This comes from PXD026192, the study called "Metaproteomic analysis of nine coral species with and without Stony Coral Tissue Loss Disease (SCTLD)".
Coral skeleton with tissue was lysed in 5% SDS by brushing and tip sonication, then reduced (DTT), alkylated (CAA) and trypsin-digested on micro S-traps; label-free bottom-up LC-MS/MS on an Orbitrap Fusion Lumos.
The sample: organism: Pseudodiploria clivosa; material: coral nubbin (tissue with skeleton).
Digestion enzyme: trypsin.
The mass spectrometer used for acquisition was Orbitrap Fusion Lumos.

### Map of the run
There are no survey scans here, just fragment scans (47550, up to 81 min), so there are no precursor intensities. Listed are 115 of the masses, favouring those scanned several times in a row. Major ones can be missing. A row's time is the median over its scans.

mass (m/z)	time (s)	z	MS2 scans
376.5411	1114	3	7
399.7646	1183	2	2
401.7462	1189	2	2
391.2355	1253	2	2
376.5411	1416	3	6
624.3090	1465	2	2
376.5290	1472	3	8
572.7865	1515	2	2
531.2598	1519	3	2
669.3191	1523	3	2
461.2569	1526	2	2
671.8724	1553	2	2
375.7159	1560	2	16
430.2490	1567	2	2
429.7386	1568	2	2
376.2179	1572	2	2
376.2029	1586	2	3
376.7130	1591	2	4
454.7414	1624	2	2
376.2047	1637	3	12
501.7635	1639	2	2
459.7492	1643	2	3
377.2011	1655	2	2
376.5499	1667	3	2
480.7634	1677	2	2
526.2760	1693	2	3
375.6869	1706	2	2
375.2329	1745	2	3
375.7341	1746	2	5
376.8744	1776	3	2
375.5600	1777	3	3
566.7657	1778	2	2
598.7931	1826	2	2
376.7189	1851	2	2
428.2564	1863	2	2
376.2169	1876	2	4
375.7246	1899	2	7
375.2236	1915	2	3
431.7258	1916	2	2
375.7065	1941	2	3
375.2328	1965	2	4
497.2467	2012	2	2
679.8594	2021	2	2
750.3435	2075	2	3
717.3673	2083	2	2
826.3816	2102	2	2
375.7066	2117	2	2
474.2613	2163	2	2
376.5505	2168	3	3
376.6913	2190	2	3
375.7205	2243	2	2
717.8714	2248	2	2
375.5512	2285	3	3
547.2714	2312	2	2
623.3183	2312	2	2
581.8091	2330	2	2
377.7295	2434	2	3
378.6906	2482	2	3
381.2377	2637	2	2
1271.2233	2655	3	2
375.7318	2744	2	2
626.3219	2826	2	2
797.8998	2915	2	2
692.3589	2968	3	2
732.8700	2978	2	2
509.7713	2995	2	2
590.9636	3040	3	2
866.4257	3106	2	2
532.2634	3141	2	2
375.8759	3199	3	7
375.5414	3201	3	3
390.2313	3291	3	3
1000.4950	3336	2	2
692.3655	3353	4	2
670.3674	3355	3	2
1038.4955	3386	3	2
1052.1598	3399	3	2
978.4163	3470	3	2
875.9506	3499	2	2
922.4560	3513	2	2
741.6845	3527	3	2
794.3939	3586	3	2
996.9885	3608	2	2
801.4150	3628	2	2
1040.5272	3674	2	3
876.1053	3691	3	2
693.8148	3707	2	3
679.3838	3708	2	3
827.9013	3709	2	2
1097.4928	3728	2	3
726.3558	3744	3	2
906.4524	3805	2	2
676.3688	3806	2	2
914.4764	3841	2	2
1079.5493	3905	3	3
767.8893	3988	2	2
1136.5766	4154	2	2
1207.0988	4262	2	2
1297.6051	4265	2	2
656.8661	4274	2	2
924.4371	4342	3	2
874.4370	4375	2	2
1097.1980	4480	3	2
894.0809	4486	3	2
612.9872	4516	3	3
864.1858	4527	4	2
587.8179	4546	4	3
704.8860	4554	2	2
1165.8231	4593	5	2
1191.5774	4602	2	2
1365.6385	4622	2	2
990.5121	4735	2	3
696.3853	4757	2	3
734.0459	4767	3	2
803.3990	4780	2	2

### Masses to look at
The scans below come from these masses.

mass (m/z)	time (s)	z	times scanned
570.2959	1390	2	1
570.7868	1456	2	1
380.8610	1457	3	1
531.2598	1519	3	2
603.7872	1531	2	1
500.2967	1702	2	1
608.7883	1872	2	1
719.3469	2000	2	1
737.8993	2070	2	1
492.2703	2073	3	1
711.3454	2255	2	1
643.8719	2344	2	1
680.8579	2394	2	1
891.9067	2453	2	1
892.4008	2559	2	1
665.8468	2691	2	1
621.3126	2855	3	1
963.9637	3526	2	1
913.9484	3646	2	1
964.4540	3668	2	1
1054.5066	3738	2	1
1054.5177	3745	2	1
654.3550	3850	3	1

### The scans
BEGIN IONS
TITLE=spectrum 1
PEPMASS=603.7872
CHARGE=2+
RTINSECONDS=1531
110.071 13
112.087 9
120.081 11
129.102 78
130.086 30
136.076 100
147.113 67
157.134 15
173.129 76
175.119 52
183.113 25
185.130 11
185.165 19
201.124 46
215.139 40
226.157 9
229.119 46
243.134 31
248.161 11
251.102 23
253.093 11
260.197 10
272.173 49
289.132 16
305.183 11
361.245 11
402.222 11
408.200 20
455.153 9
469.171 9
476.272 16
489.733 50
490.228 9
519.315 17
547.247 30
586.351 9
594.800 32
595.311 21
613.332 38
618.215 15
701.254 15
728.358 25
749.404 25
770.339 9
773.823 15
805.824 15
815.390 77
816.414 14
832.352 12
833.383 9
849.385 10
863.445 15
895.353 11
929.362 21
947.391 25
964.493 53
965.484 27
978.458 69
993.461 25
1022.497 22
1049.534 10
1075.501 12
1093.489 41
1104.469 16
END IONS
Sequence: LN[Deamidated]YSDHDTIK (high)
Peak annotations:
Imm-Y 136.076
y1-H2O+ 129.102
y7+ 815.390
y8+ 978.458
y1+ 147.113
y8++ 489.733
a2+ 201.124
b2+ 229.119
y9+ 1093.489
int TI 215.139
y5+ 613.332
y9++ 547.247
y1-NH3+ 130.086
y6+ 728.358
int YS 251.102
b8-H2O+ 929.362
y7++ 408.200
y4+ 476.272
Imm-H 110.071
y3+ 361.245
int DH 253.093
y2+ 260.197
int DHDT 469.171
int SDHD 455.153

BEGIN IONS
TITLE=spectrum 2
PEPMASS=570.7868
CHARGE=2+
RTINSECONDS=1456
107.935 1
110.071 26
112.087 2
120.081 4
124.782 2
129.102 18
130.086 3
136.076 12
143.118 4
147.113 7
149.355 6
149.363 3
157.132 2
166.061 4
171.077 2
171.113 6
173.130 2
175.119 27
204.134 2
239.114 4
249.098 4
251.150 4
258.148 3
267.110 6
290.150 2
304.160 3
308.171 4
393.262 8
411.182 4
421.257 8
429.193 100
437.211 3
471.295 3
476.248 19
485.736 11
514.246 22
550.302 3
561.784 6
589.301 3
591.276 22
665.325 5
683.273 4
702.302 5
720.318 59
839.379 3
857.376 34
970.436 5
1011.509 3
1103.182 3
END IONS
Sequence: LGIHEDSVN[Deamidated]R (high)
Peak annotations:
y7++ 429.193
y6+ 720.318
y7+ 857.376
y1+ 175.119
Imm-H 110.071
y5+ 591.276
y9++ 514.246
y4+ 476.248
y8++ 485.736
b4+ 421.257
a4+ 393.262
precursor-H2O++ 561.784
int HE 267.110
b2+ 171.113
b6+ 665.325
y6-H2O+ 702.302
a2+ 143.118
int GIH 308.171
int IH 251.150
int HE-CO 239.114
int HE-H2O 249.098
b5+ 550.302
y2+ 290.150
Imm-R-NH3 112.087

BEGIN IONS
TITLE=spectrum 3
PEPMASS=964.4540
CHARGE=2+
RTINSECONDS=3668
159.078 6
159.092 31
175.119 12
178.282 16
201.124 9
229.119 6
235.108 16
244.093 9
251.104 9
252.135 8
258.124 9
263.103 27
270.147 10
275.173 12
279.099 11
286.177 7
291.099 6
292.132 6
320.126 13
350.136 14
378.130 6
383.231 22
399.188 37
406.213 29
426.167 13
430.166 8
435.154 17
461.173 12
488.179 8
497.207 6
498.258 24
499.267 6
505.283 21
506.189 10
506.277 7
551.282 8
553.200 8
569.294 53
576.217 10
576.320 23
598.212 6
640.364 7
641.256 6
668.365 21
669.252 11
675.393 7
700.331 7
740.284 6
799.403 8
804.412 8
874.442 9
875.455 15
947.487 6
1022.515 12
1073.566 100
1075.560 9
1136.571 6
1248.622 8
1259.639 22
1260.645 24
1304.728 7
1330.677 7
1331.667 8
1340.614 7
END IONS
Sequence: GDFN[Deamidated]YAWPTAEVAVMGAK (high)
Peak annotations:
y11+ 1073.566
int PTAEVA 569.294
int PTAE 399.188
Imm-W 159.092
y4+ 406.213
int PTAEV 498.258
y12+ 13C 1260.645
y6+ 576.320
y12+ 1259.639
y5+ 505.283
b4+ 435.154
y9+ 875.455
int N[Deamidated]YA 350.136
b3+ 320.126
int FN[Deamidated]Y 426.167
y3+ 275.173
b6+ 669.252
int PTA 270.147
y2-NH3+ 201.124
int PTA-H2O 252.135
y13+ 1330.677
y7+ 675.393
b5+ 598.212
a3+ 292.132
a6+ 641.256
int FN[Deamidated]YA 497.207
int DFN[Deamidated] 378.130

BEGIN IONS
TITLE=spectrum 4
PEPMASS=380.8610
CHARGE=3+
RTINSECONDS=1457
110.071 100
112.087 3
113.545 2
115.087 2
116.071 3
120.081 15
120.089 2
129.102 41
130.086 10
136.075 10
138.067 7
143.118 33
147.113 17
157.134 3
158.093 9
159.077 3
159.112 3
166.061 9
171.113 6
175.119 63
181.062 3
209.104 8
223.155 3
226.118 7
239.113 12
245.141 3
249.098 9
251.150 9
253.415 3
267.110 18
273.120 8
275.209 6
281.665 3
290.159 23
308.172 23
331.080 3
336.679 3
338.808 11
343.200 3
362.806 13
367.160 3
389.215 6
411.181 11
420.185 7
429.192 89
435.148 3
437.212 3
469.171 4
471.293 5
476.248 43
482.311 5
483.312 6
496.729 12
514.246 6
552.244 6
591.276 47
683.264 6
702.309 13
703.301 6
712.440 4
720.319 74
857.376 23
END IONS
Same neutral mass as scan 2, at another charge and at about the same time. Recurring here: that scan's b2+, y1+, y4+, y5+, y6+, y7+, y7++ and y9++.
Sequence: LGIHEDSVN[Deamidated]R (high)
Peak annotations:
Imm-H 110.071
y7++ 429.192
y6+ 720.319
y1+ 175.119
y5+ 591.276
y4+ 476.248
a2+ 143.118
y7+ 857.376
int GIH 308.172
int HE 267.110
y6-H2O+ 702.309
int HE-CO 239.113
y1-NH3+ 158.093
int HE-H2O 249.098
int IH 251.150
y2-NH3+ 273.120
y7-H2O++ 420.185
y3+ 389.215
y9++ 514.246
b2+ 171.113
int HEDS 469.171
Imm-R-NH3 112.087
int IH-CO 223.155

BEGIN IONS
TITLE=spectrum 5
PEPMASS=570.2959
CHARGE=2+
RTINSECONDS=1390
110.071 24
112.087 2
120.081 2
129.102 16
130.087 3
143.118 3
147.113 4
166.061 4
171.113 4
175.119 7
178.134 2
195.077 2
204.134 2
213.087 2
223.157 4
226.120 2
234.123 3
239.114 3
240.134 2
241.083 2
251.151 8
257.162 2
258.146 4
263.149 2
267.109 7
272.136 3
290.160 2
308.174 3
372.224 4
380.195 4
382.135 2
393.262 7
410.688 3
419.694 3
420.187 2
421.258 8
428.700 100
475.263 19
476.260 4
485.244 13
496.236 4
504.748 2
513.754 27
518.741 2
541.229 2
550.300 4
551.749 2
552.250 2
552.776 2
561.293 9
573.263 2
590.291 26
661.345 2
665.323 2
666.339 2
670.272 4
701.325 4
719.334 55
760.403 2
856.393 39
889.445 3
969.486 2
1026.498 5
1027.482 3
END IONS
Compared with scan 2, the neutral mass is about 0.98 Da lighter. The peaks in common include that scan's b2+, b4+, b5+, b6+ and y1+. Moved by the same mass, divided by the ion's charge: scan 2's y4+ to 475.263, y5+ to 590.291, y6+ to 719.334, y7+ to 856.393, y7++ to 428.700.
Sequence: LGIHEDSVNR (high)
Peak annotations:
y7++ 428.700
y6+ 719.334
y7+ 856.393
y9++ 513.754
y5+ 590.291
Imm-H 110.071
y4+ 475.263
y8++ 485.244
precursor-H2O++ 561.293
b4+ 421.258
int IH 251.151
a4+ 393.262
y1+ 175.119
int HE 267.109
y9+ 1026.498
b5+ 550.300
y6-H2O+ 701.325
int IH-CO 223.157
int IHE 380.195
b2+ 171.113
y2-NH3+ 272.136
y7-H2O++ 419.694
int GIH 308.174
int HE-CO 239.114
a2+ 143.118
b6+ 665.323
y9-H2O++ 504.748
int HED 382.135
y7-NH3++ 420.187
y5-NH3+ 573.263
y8+ 969.486
Imm-R-NH3 112.087

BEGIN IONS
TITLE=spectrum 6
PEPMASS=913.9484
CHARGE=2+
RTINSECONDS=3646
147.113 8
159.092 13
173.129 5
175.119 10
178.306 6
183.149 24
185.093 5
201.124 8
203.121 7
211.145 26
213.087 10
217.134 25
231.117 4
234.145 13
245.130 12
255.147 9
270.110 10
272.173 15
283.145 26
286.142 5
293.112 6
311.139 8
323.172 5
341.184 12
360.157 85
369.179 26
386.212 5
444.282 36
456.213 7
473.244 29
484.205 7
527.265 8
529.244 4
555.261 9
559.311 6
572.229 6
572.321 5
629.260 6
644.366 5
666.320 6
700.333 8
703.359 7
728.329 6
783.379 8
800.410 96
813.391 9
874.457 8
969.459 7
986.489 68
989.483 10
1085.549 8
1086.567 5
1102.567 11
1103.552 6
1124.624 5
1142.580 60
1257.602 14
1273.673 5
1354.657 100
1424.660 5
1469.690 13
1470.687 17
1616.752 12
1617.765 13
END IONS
Sequence: IPFDPDGVWPMVSNPR (high)
Peak annotations:
b12+ 1354.657
y7+ 800.410
int PFD 360.157
y8+ 986.489
y10+ 1142.580
b4+ 473.244
b2+ 211.145
int PDGV 369.179
int PF-CO 217.134
a2+ 183.149
y13+ 13C 1470.687
y2+ 272.173
y11+ 1257.602
y14+ 13C 1617.765
Imm-W 159.092
y13+ 1469.690
int PF 245.130
y14+ 1616.752
int PDG 270.110
y1+ 175.119
int DP 213.087
int PDGVW 555.261
y2-NH3+ 255.147
y7-NH3+ 783.379
y9+ 1085.549
y8-NH3+ 969.459
int MV-CO 203.121
y6+ 703.359
int PFDPDG 629.260
y3+ 386.212
int DP-CO 185.093
y5+ 572.321
int PMVSN 529.244
int MV 231.117

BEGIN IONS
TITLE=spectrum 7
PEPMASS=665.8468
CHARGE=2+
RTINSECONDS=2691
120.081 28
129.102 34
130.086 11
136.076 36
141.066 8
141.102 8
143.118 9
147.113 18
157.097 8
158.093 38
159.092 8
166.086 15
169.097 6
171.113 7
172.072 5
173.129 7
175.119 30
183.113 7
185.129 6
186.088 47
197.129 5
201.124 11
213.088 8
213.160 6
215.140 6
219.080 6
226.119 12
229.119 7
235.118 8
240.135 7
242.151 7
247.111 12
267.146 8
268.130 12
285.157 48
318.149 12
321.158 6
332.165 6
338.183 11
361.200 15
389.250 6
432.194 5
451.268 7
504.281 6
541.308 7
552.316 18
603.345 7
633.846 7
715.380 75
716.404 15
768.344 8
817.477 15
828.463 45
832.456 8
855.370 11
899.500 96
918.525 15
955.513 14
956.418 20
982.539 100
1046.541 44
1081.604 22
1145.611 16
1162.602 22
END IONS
Sequence: NAVM[Oxidation]AIYTIYR (high)
Peak annotations:
y8-CH4SO+ 982.539
y7+ 899.500
y5+ 715.380
b3+ 285.157
b2+ 186.088
y6+ 828.463
y8+ 1046.541
a2+ 158.093
Imm-Y 136.076
y1+ 175.119
y9-CH4SO+ 1081.604
y4+ 552.316
y9+ 1145.611
int VM[Oxidation] 247.111
b3-NH3+ 268.130
int AVM[Oxidation] 318.149
y2+ 338.183
int AV-CO 143.118
b3-H2O+ 267.146
int AV 171.113
y3+ 451.268
precursor-CH4SO++ 633.846
int M[Oxidation]AI 332.165
int TI 215.140
y2-NH3+ 321.158
int AI 185.129
int M[Oxidation]A 219.080
int TI-H2O 197.129
b4+ 432.194

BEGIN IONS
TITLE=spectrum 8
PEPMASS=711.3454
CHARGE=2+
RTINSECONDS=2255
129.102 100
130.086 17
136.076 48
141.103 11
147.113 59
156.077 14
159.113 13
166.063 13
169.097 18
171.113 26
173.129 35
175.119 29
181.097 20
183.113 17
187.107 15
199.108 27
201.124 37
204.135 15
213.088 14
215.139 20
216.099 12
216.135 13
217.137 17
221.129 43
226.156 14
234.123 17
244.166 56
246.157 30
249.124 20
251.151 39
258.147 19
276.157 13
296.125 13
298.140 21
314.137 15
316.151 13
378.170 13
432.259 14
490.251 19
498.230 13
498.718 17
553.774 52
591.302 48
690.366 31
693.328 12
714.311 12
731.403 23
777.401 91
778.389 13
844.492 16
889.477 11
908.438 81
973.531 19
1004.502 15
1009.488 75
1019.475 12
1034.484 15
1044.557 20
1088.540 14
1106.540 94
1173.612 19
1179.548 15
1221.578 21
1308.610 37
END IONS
Sequence: ISDPTMSVTN[Deamidated]VEK (fairly high)
Peak annotations:
y1-H2O+ 129.102
y10+ 1106.540
y7+ 777.401
y8+ 908.438
y9+ 1009.488
y1+ 147.113
y10++ 553.774
y5+ 591.302
b2+ 201.124
y12+ 1308.610
a2+ 173.129
y6+ 690.366
int PT 199.108
int PT-CO 171.113
y11+ 1221.578
b3-H2O+ 298.140
int PT-H2O 181.097
y4+ 490.251
y2-H2O+ 258.147
int SV-H2O 169.097
y1-NH3+ 130.086
b2-H2O+ 183.113
int SV 187.107
int DPT 314.137
y10-H2O+ 1088.540
int DP 213.088
int DPT-H2O 296.125
y2+ 276.157
int SV-CO 159.113
b3+ 316.151
b7-H2O+ 714.311

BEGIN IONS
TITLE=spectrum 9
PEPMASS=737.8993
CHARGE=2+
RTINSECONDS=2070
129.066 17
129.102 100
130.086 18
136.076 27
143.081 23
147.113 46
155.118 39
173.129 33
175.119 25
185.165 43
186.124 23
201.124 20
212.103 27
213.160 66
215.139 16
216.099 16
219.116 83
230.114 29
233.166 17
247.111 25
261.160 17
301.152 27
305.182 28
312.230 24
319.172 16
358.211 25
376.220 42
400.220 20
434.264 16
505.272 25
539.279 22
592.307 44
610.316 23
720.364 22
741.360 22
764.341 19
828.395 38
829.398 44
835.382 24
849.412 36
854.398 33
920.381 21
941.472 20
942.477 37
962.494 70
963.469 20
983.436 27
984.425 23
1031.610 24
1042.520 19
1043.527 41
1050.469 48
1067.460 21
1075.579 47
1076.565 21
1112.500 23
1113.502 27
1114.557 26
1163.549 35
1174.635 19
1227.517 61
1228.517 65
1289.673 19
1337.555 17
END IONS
Sequence: GKN[Deamidated]VIIEQSFGGPK (high)
Peak annotations:
y1-H2O+ 129.102
y9+ 962.494
y10+ 1075.579
y1+ 147.113
y6+ 592.307
y8+ 849.412
int GGP 212.103
b3+ 301.152
y5+ 505.272
y4+ 358.211
b2+ 186.124
y7+ 720.364
b4+ 400.220
y11+ 1174.635
y12+ 1289.673
y1-NH3+ 130.086

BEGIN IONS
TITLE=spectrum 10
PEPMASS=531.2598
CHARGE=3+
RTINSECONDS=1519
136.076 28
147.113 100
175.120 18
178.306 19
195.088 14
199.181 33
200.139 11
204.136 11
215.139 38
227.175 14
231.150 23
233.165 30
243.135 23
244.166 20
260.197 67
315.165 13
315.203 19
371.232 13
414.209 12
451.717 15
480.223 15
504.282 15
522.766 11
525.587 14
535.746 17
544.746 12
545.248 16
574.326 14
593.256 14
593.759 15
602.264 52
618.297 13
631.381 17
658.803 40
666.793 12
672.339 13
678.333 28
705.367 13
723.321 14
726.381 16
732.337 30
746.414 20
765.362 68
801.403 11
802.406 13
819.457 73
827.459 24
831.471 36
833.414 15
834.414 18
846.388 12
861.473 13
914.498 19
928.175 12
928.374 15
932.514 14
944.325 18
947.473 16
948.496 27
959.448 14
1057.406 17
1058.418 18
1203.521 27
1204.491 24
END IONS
Sequence: KFIDEGHSSSDEIK (high)
Peak annotations:
y1+ 147.113
y7+ 765.362
y2+ 260.197
b11++ 602.264
y12++ 658.803
int EI-CO 215.139
y13++ 732.337
y6+ 678.333
b11+ 1203.521
int EI 243.135
b10-H2O++ 535.746
b10++ 13C 545.248
y8++ 451.717
y9++ 480.223
b4+ 504.282
b11-NH3++ 593.759
int GH 195.088
b13++ 723.321
y9+ 959.448
precursor-NH3+++ 525.587
b11-H2O++ 593.256
b6-H2O+ 672.339
y3-H2O+ 371.232
b12++ 666.793
b10++ 544.746
b7++ 414.209

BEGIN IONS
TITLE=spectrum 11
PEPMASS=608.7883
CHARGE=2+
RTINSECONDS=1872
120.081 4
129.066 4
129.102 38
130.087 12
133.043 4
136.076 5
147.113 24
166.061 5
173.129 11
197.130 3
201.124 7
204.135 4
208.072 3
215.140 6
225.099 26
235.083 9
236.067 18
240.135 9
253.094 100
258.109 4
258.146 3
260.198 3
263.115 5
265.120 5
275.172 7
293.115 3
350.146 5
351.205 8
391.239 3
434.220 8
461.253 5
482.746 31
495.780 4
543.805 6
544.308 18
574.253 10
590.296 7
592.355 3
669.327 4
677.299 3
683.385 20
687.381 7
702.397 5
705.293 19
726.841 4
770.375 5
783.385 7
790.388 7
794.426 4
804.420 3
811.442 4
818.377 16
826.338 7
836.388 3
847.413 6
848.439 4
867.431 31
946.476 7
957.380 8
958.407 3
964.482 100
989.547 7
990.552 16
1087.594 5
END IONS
Sequence: DHPPYSEMIK (high)
Peak annotations:
b2+ 253.094
y8+ 964.482
y1-H2O+ 129.102
y7+ 867.431
y8++ 482.746
a2+ 225.099
y1+ 147.113
int PPYSEM 705.293
y1-NH3+ 130.087
int PPYSE 574.253
b2-H2O+ 235.083
b8+ 957.380
y7++ 434.220
b7+ 826.338
y8-H2O+ 946.476
b3+ 350.146
Imm-Y 136.076
y6+ 770.375
y3+ 391.239
y2+ 260.198

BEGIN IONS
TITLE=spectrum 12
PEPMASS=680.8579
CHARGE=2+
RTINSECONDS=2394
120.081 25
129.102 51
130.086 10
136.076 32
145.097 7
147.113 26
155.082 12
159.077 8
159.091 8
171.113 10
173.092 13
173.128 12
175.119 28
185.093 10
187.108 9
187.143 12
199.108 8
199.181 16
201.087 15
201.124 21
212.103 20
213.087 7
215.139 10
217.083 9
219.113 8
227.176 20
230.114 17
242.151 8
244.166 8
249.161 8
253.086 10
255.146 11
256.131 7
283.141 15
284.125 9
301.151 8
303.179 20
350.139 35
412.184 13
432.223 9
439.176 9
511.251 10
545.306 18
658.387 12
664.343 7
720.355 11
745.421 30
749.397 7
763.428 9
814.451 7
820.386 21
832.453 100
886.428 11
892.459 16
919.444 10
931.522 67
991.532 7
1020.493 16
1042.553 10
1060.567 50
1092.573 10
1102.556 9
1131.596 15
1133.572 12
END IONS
Sequence: AGTAEVSSILEQR (high)
Peak annotations:
y7+ 832.453
y8+ 931.522
y9+ 1060.567
y6+ 745.421
y1+ 175.119
int SI 201.124
b3-H2O+ 212.103
int IL 227.176
y2+ 303.179
y4+ 545.306
b3+ 230.114
int IL-CO 199.181
int AE 201.087
b4-H2O+ 283.141
y10+ 1131.596
b5-H2O+ 412.184
int TA 173.092
int TA-H2O 155.082
int SI-CO 173.128
y5+ 658.387
b6-H2O+ 511.251
y9-H2O+ 1042.553
y3+ 432.223
int VS 187.108
b4+ 301.151
int GT 159.077
int TA-CO 145.097
y7-H2O+ 814.451

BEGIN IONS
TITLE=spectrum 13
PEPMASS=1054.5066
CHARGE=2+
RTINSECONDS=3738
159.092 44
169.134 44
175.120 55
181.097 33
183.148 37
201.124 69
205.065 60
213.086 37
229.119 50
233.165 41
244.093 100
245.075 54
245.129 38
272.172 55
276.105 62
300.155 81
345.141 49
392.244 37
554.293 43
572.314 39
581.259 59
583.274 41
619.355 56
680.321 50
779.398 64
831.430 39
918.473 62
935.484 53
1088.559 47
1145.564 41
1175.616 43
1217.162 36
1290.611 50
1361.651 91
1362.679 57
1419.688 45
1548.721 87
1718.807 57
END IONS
Sequence: LFEGLEEDSGLSPDTFVPR (fairly high)
Peak annotations:
y14+ 1548.721
int EGL 300.155
y8+ 918.473
y16+ 1718.807
y5+ 619.355
y1+ 175.120
y2+ 272.172
y12+ 1290.611
y10+ 1088.559
y13+ 1419.688
y11+ 1175.616
a2+ 233.165
y7+ 831.430

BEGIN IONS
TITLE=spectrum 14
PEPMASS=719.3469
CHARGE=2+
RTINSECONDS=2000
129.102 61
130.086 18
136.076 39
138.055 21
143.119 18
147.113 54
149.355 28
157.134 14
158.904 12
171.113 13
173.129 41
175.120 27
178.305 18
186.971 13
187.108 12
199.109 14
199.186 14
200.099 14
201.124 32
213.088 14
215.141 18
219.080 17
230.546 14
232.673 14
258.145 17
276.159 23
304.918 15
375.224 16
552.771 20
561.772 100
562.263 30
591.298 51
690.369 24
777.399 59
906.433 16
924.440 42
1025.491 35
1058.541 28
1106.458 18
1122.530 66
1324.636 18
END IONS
Against scan 8, this peptide measures about 16.00 Da heavier. Recurring here: that scan's b2+, y1+, y2+, y5+, y6+ and y7+. Shifted by that mass, divided by the ion's charge: scan 8's y8+ to 924.440, y9+ to 1025.491, y10+ to 1122.530, y10++ to 561.772.
Sequence: ISDPTM[Oxidation]SVTN[Deamidated]VEK (high)
Peak annotations:
y10++ 561.772
y10+ 1122.530
y1-H2O+ 129.102
y7+ 777.399
y1+ 147.113
y5+ 591.298
y8+ 924.440
a2+ 173.129
y9+ 1025.491
b2+ 201.124
y10-CH4SO+ 1058.541
y6+ 690.369
y2+ 276.159
y10-H2O++ 552.771
y1-NH3+ 130.086
y2-H2O+ 258.145
y3+ 375.224
y8-H2O+ 906.433
int DP 213.088
int PT 199.109
int PT-CO 171.113
int SV 187.108

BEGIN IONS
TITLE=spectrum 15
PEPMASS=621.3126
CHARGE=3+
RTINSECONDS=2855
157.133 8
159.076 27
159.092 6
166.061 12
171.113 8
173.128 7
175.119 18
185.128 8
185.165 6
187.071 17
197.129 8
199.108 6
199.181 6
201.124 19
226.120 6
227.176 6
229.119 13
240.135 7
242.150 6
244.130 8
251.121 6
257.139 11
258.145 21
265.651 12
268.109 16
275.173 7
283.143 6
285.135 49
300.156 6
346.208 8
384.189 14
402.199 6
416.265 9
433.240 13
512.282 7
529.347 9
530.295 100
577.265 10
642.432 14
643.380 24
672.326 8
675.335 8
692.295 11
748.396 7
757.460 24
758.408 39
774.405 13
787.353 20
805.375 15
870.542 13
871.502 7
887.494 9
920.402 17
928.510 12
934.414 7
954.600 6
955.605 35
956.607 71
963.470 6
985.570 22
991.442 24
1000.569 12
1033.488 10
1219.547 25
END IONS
Sequence: not identified

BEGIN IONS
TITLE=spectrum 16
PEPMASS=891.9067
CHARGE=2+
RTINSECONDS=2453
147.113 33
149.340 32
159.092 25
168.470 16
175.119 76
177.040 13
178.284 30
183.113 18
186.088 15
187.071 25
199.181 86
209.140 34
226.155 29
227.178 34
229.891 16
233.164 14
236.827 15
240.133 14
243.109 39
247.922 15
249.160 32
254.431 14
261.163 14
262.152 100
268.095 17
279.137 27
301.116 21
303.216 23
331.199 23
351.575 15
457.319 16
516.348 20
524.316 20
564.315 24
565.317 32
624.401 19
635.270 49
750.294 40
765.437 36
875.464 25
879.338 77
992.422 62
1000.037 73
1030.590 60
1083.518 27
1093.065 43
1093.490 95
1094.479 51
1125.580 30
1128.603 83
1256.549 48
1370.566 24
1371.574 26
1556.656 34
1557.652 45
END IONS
Sequence: ILGENYTIEDEEDSR (high)
Peak annotations:
y2+ 262.152
y9+ 1093.490
a2+ 199.181
y7+ 879.338
y1+ 175.119
y8+ 992.422
y5+ 635.270
y10+ 1256.549
y13+ 13C 1557.652
y6+ 750.294
y13+ 1556.656
b2+ 227.178
y11+ 13C 1371.574
y11+ 1370.566
int GEN 301.116

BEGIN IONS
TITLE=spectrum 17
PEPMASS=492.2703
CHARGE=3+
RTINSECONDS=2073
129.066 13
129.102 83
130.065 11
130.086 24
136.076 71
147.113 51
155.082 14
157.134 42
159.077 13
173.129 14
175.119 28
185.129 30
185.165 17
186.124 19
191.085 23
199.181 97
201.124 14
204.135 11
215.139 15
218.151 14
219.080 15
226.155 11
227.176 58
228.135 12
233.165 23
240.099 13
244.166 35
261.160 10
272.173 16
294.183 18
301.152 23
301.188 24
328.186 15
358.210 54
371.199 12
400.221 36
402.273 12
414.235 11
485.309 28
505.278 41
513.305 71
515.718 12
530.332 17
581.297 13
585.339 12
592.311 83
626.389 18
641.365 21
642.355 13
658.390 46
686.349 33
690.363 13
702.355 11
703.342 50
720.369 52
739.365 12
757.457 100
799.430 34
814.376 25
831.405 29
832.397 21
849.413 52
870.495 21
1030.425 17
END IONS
The same neutral mass as scan 9, in a different charge state and at about the same time. Shared peaks include that scan's b3+, b4+, y1+, y4+, y5+, y6+, y7+ and y8+.
Sequence: GKN[Deamidated]VIIEQSFGGPK (high)
Peak annotations:
y6+ 592.311
y1-H2O+ 129.102
b5+ 513.305
y4+ 358.210
y7+ 720.369
y8+ 849.413
y1+ 147.113
y7-NH3+ 703.342
y5+ 505.278
b4+ 400.221
y2+ 244.166
y8-H2O+ 831.405
a5+ 485.309
y3+ 301.188
y1-NH3+ 130.086
b3+ 301.152
b2+ 186.124
b6+ 626.389
int N[Deamidated]VI 328.186
y2-H2O+ 226.155
y7-H2O+ 702.355

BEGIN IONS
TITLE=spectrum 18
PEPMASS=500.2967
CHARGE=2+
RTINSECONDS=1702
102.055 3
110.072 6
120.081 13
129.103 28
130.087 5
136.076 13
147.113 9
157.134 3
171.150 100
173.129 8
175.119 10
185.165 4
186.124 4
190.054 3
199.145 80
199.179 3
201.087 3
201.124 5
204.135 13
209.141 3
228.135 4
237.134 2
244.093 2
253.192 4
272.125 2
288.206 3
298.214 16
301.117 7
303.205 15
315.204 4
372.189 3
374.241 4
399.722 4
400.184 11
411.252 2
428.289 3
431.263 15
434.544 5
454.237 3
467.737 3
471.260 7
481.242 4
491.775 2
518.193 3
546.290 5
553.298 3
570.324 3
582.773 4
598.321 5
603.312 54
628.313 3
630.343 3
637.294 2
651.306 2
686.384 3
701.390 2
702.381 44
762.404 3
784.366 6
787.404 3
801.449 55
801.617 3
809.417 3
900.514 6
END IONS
Sequence: VVVVGN[Deamidated]GAVGK (high)
Peak annotations:
a2+ 171.150
b2+ 199.145
y9+ 801.449
y7+ 603.312
y8+ 702.381
y1-H2O+ 129.103
b3+ 298.214
y5+ 431.263
y3+ 303.205
y2+ 204.135
y1+ 147.113
int GN[Deamidated]GA 301.117
y10+ 900.514
y1-NH3+ 130.087
y6+ 546.290
y4+ 374.241
int GAV 228.135
y2-H2O+ 186.124
int VGN[Deamidated] 272.125
int N[Deamidated]GA 244.093

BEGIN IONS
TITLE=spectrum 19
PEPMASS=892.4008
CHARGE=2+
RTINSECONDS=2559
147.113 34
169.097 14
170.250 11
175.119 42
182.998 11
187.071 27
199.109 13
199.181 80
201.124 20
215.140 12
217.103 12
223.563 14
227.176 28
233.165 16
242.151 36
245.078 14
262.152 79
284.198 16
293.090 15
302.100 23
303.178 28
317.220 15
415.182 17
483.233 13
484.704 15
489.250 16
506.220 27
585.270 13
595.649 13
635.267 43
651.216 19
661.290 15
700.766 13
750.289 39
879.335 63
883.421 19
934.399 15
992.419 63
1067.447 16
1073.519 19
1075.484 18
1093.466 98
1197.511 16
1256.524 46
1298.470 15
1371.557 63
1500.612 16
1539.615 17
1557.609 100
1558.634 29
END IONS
Against scan 16, the neutral mass is about 0.99 Da heavier. Shared peaks include scan 16's y1+, y2+, y5+, y6+, y7+, y8+, y9+ and y10+. Moved by the same mass: that scan's y11+ to 1371.557.
Sequence: ILGEN[Deamidated]YTIEDEEDSR (high)
Peak annotations:
y13+ 1557.609
y9+ 1093.466
a2+ 199.181
y2+ 262.152
y8+ 992.419
y11+ 1371.557
y7+ 879.335
y10+ 1256.524
y5+ 635.267
y1+ 175.119
y6+ 750.289
b2+ 227.176
int GE 187.071
y4+ 506.220
int GEN[Deamidated] 302.100
int LGEN[Deamidated] 415.182
y13-H2O+ 1539.615
b3+ 284.198
y12+ 1500.612
int EN[Deamidated] 245.078
int TI 215.140

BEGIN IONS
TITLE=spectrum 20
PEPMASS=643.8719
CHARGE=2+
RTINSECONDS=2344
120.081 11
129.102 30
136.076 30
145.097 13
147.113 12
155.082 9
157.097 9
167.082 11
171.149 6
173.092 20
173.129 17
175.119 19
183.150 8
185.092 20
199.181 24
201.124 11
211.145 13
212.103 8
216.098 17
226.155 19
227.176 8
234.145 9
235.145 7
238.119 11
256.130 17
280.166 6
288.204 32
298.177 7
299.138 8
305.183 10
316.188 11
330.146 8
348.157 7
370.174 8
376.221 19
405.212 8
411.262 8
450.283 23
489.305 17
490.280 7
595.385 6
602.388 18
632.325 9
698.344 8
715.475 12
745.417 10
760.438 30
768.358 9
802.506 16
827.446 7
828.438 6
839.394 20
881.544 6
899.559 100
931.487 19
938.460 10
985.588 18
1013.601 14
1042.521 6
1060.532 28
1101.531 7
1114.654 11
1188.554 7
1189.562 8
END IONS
Sequence: ATTNPSLLLAASK (high)
Peak annotations:
y9+ 899.559
y1-H2O+ 129.102
y9++ 450.283
b2+ 173.092
y4+ 376.221
y6+ 602.388
y5+ 489.305
b3-H2O+ 256.130
y8+ 802.506
y10+ 1013.601
a2+ 145.097
y1+ 147.113
y7+ 715.475
y11+ 1114.654
y3+ 305.183
b2-H2O+ 155.082
y2+ 234.145
b4-H2O+ 370.174
int PSLL 411.262
int NPS 299.138
int PSL 298.177
int PSLLLA 595.385
y9-H2O+ 881.544
int PSL-H2O 280.166

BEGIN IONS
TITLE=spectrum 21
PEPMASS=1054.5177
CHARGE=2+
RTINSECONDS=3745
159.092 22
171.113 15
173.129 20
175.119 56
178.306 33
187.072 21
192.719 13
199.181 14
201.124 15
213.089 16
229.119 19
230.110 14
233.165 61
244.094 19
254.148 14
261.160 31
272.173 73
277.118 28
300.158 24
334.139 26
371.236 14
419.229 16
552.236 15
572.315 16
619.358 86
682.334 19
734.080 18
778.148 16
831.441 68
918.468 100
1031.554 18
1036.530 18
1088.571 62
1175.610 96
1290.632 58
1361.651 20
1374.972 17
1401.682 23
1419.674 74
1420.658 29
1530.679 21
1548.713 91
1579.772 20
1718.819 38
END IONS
Same precursor as scan 13 and at about the same time. Recurring here: scan 13's y7+, y8+, y10+, y11+, y12+, y13+, y14+ and y16+.
Sequence: LFEGLEEDSGLSPDTFVPR (high)
Peak annotations:
y8+ 918.468
y11+ 1175.610
y14+ 1548.713
y5+ 619.358
y13+ 1419.674
y2+ 272.173
y7+ 831.441
y10+ 1088.571
a2+ 233.165
y12+ 1290.632
y1+ 175.119
y16+ 1718.819
b2+ 261.160
int FE 277.118
int FEG 334.139
int EGL 300.158
y13-H2O+ 1401.682
int EG 187.072
int LS-CO 173.129
y9+ 1031.554
int PD 213.089
int LS 201.124
int GL 171.113
y3+ 371.236

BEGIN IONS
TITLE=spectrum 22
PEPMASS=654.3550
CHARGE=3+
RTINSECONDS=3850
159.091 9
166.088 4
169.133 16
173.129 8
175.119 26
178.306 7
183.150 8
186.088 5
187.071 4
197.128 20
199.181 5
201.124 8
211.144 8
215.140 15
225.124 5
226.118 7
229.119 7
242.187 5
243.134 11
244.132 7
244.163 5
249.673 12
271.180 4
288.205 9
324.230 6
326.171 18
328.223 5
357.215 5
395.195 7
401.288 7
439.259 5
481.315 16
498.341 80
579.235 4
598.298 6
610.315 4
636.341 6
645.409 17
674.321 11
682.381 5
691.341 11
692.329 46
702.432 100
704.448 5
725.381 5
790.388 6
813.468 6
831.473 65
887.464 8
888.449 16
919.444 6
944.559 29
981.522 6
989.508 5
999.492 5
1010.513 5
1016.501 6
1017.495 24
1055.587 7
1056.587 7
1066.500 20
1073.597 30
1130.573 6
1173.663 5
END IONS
Sequence: not identified

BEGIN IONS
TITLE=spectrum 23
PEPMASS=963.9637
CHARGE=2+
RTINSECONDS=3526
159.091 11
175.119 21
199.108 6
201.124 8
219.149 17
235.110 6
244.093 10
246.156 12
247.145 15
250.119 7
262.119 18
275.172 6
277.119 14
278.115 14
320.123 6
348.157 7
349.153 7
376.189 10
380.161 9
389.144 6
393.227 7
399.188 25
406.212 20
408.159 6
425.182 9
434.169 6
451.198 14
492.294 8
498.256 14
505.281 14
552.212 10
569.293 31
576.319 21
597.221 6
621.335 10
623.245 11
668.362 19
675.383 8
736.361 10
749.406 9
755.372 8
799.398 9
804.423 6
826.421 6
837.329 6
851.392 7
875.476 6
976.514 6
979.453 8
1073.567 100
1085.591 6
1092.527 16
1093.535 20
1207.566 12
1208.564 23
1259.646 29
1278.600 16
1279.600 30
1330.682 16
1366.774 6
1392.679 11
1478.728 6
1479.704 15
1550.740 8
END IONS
Against scan 3, this peptide measures about 0.98 Da lighter. Shared peaks include that scan's y3+, y4+, y5+, y6+, y7+, y11+, y12+ and y13+. Shifted by that mass: that scan's b4+ to 434.169.
Sequence: GDFNYAWPTAEVAVMGAK (high)
Peak annotations:
y11+ 1073.567
int PTAEVA 569.293
y12+ 1259.646
int PTAE 399.188
y6+ 576.319
y4+ 406.212
y13+ 1330.682
int PTAEV 498.256
y5+ 505.281
Imm-W 159.091
int FNY 425.182
y7+ 675.383
y2-NH3+ 201.124
int NYA 349.153
y3+ 275.172
b7-NH3+ 837.329
y8+ 804.423
y10+ 976.514
b4+ 434.169
b3+ 320.123

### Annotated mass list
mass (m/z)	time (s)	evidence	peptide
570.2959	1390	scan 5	LGIHEDSVNR
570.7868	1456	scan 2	LGIHEDSVN[Deamidated]R
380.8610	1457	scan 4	LGIHEDSVN[Deamidated]R
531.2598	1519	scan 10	KFIDEGHSSSDEIK
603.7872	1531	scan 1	LN[Deamidated]YSDHDTIK
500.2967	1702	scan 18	VVVVGN[Deamidated]GAVGK
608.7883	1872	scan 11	DHPPYSEMIK
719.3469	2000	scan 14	ISDPTM[Oxidation]SVTN[Deamidated]VEK
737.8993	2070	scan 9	GKN[Deamidated]VIIEQSFGGPK
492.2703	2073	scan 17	GKN[Deamidated]VIIEQSFGGPK
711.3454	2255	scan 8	ISDPTMSVTN[Deamidated]VEK
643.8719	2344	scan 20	ATTNPSLLLAASK
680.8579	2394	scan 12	AGTAEVSSILEQR
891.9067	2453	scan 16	ILGENYTIEDEEDSR
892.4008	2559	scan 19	ILGEN[Deamidated]YTIEDEEDSR
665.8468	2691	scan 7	NAVM[Oxidation]AIYTIYR
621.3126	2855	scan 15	not assigned
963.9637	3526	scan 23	GDFNYAWPTAEVAVMGAK
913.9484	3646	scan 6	IPFDPDGVWPMVSNPR
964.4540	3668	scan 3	GDFN[Deamidated]YAWPTAEVAVMGAK
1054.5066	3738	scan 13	LFEGLEEDSGLSPDTFVPR
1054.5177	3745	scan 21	LFEGLEEDSGLSPDTFVPR
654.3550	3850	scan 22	not assigned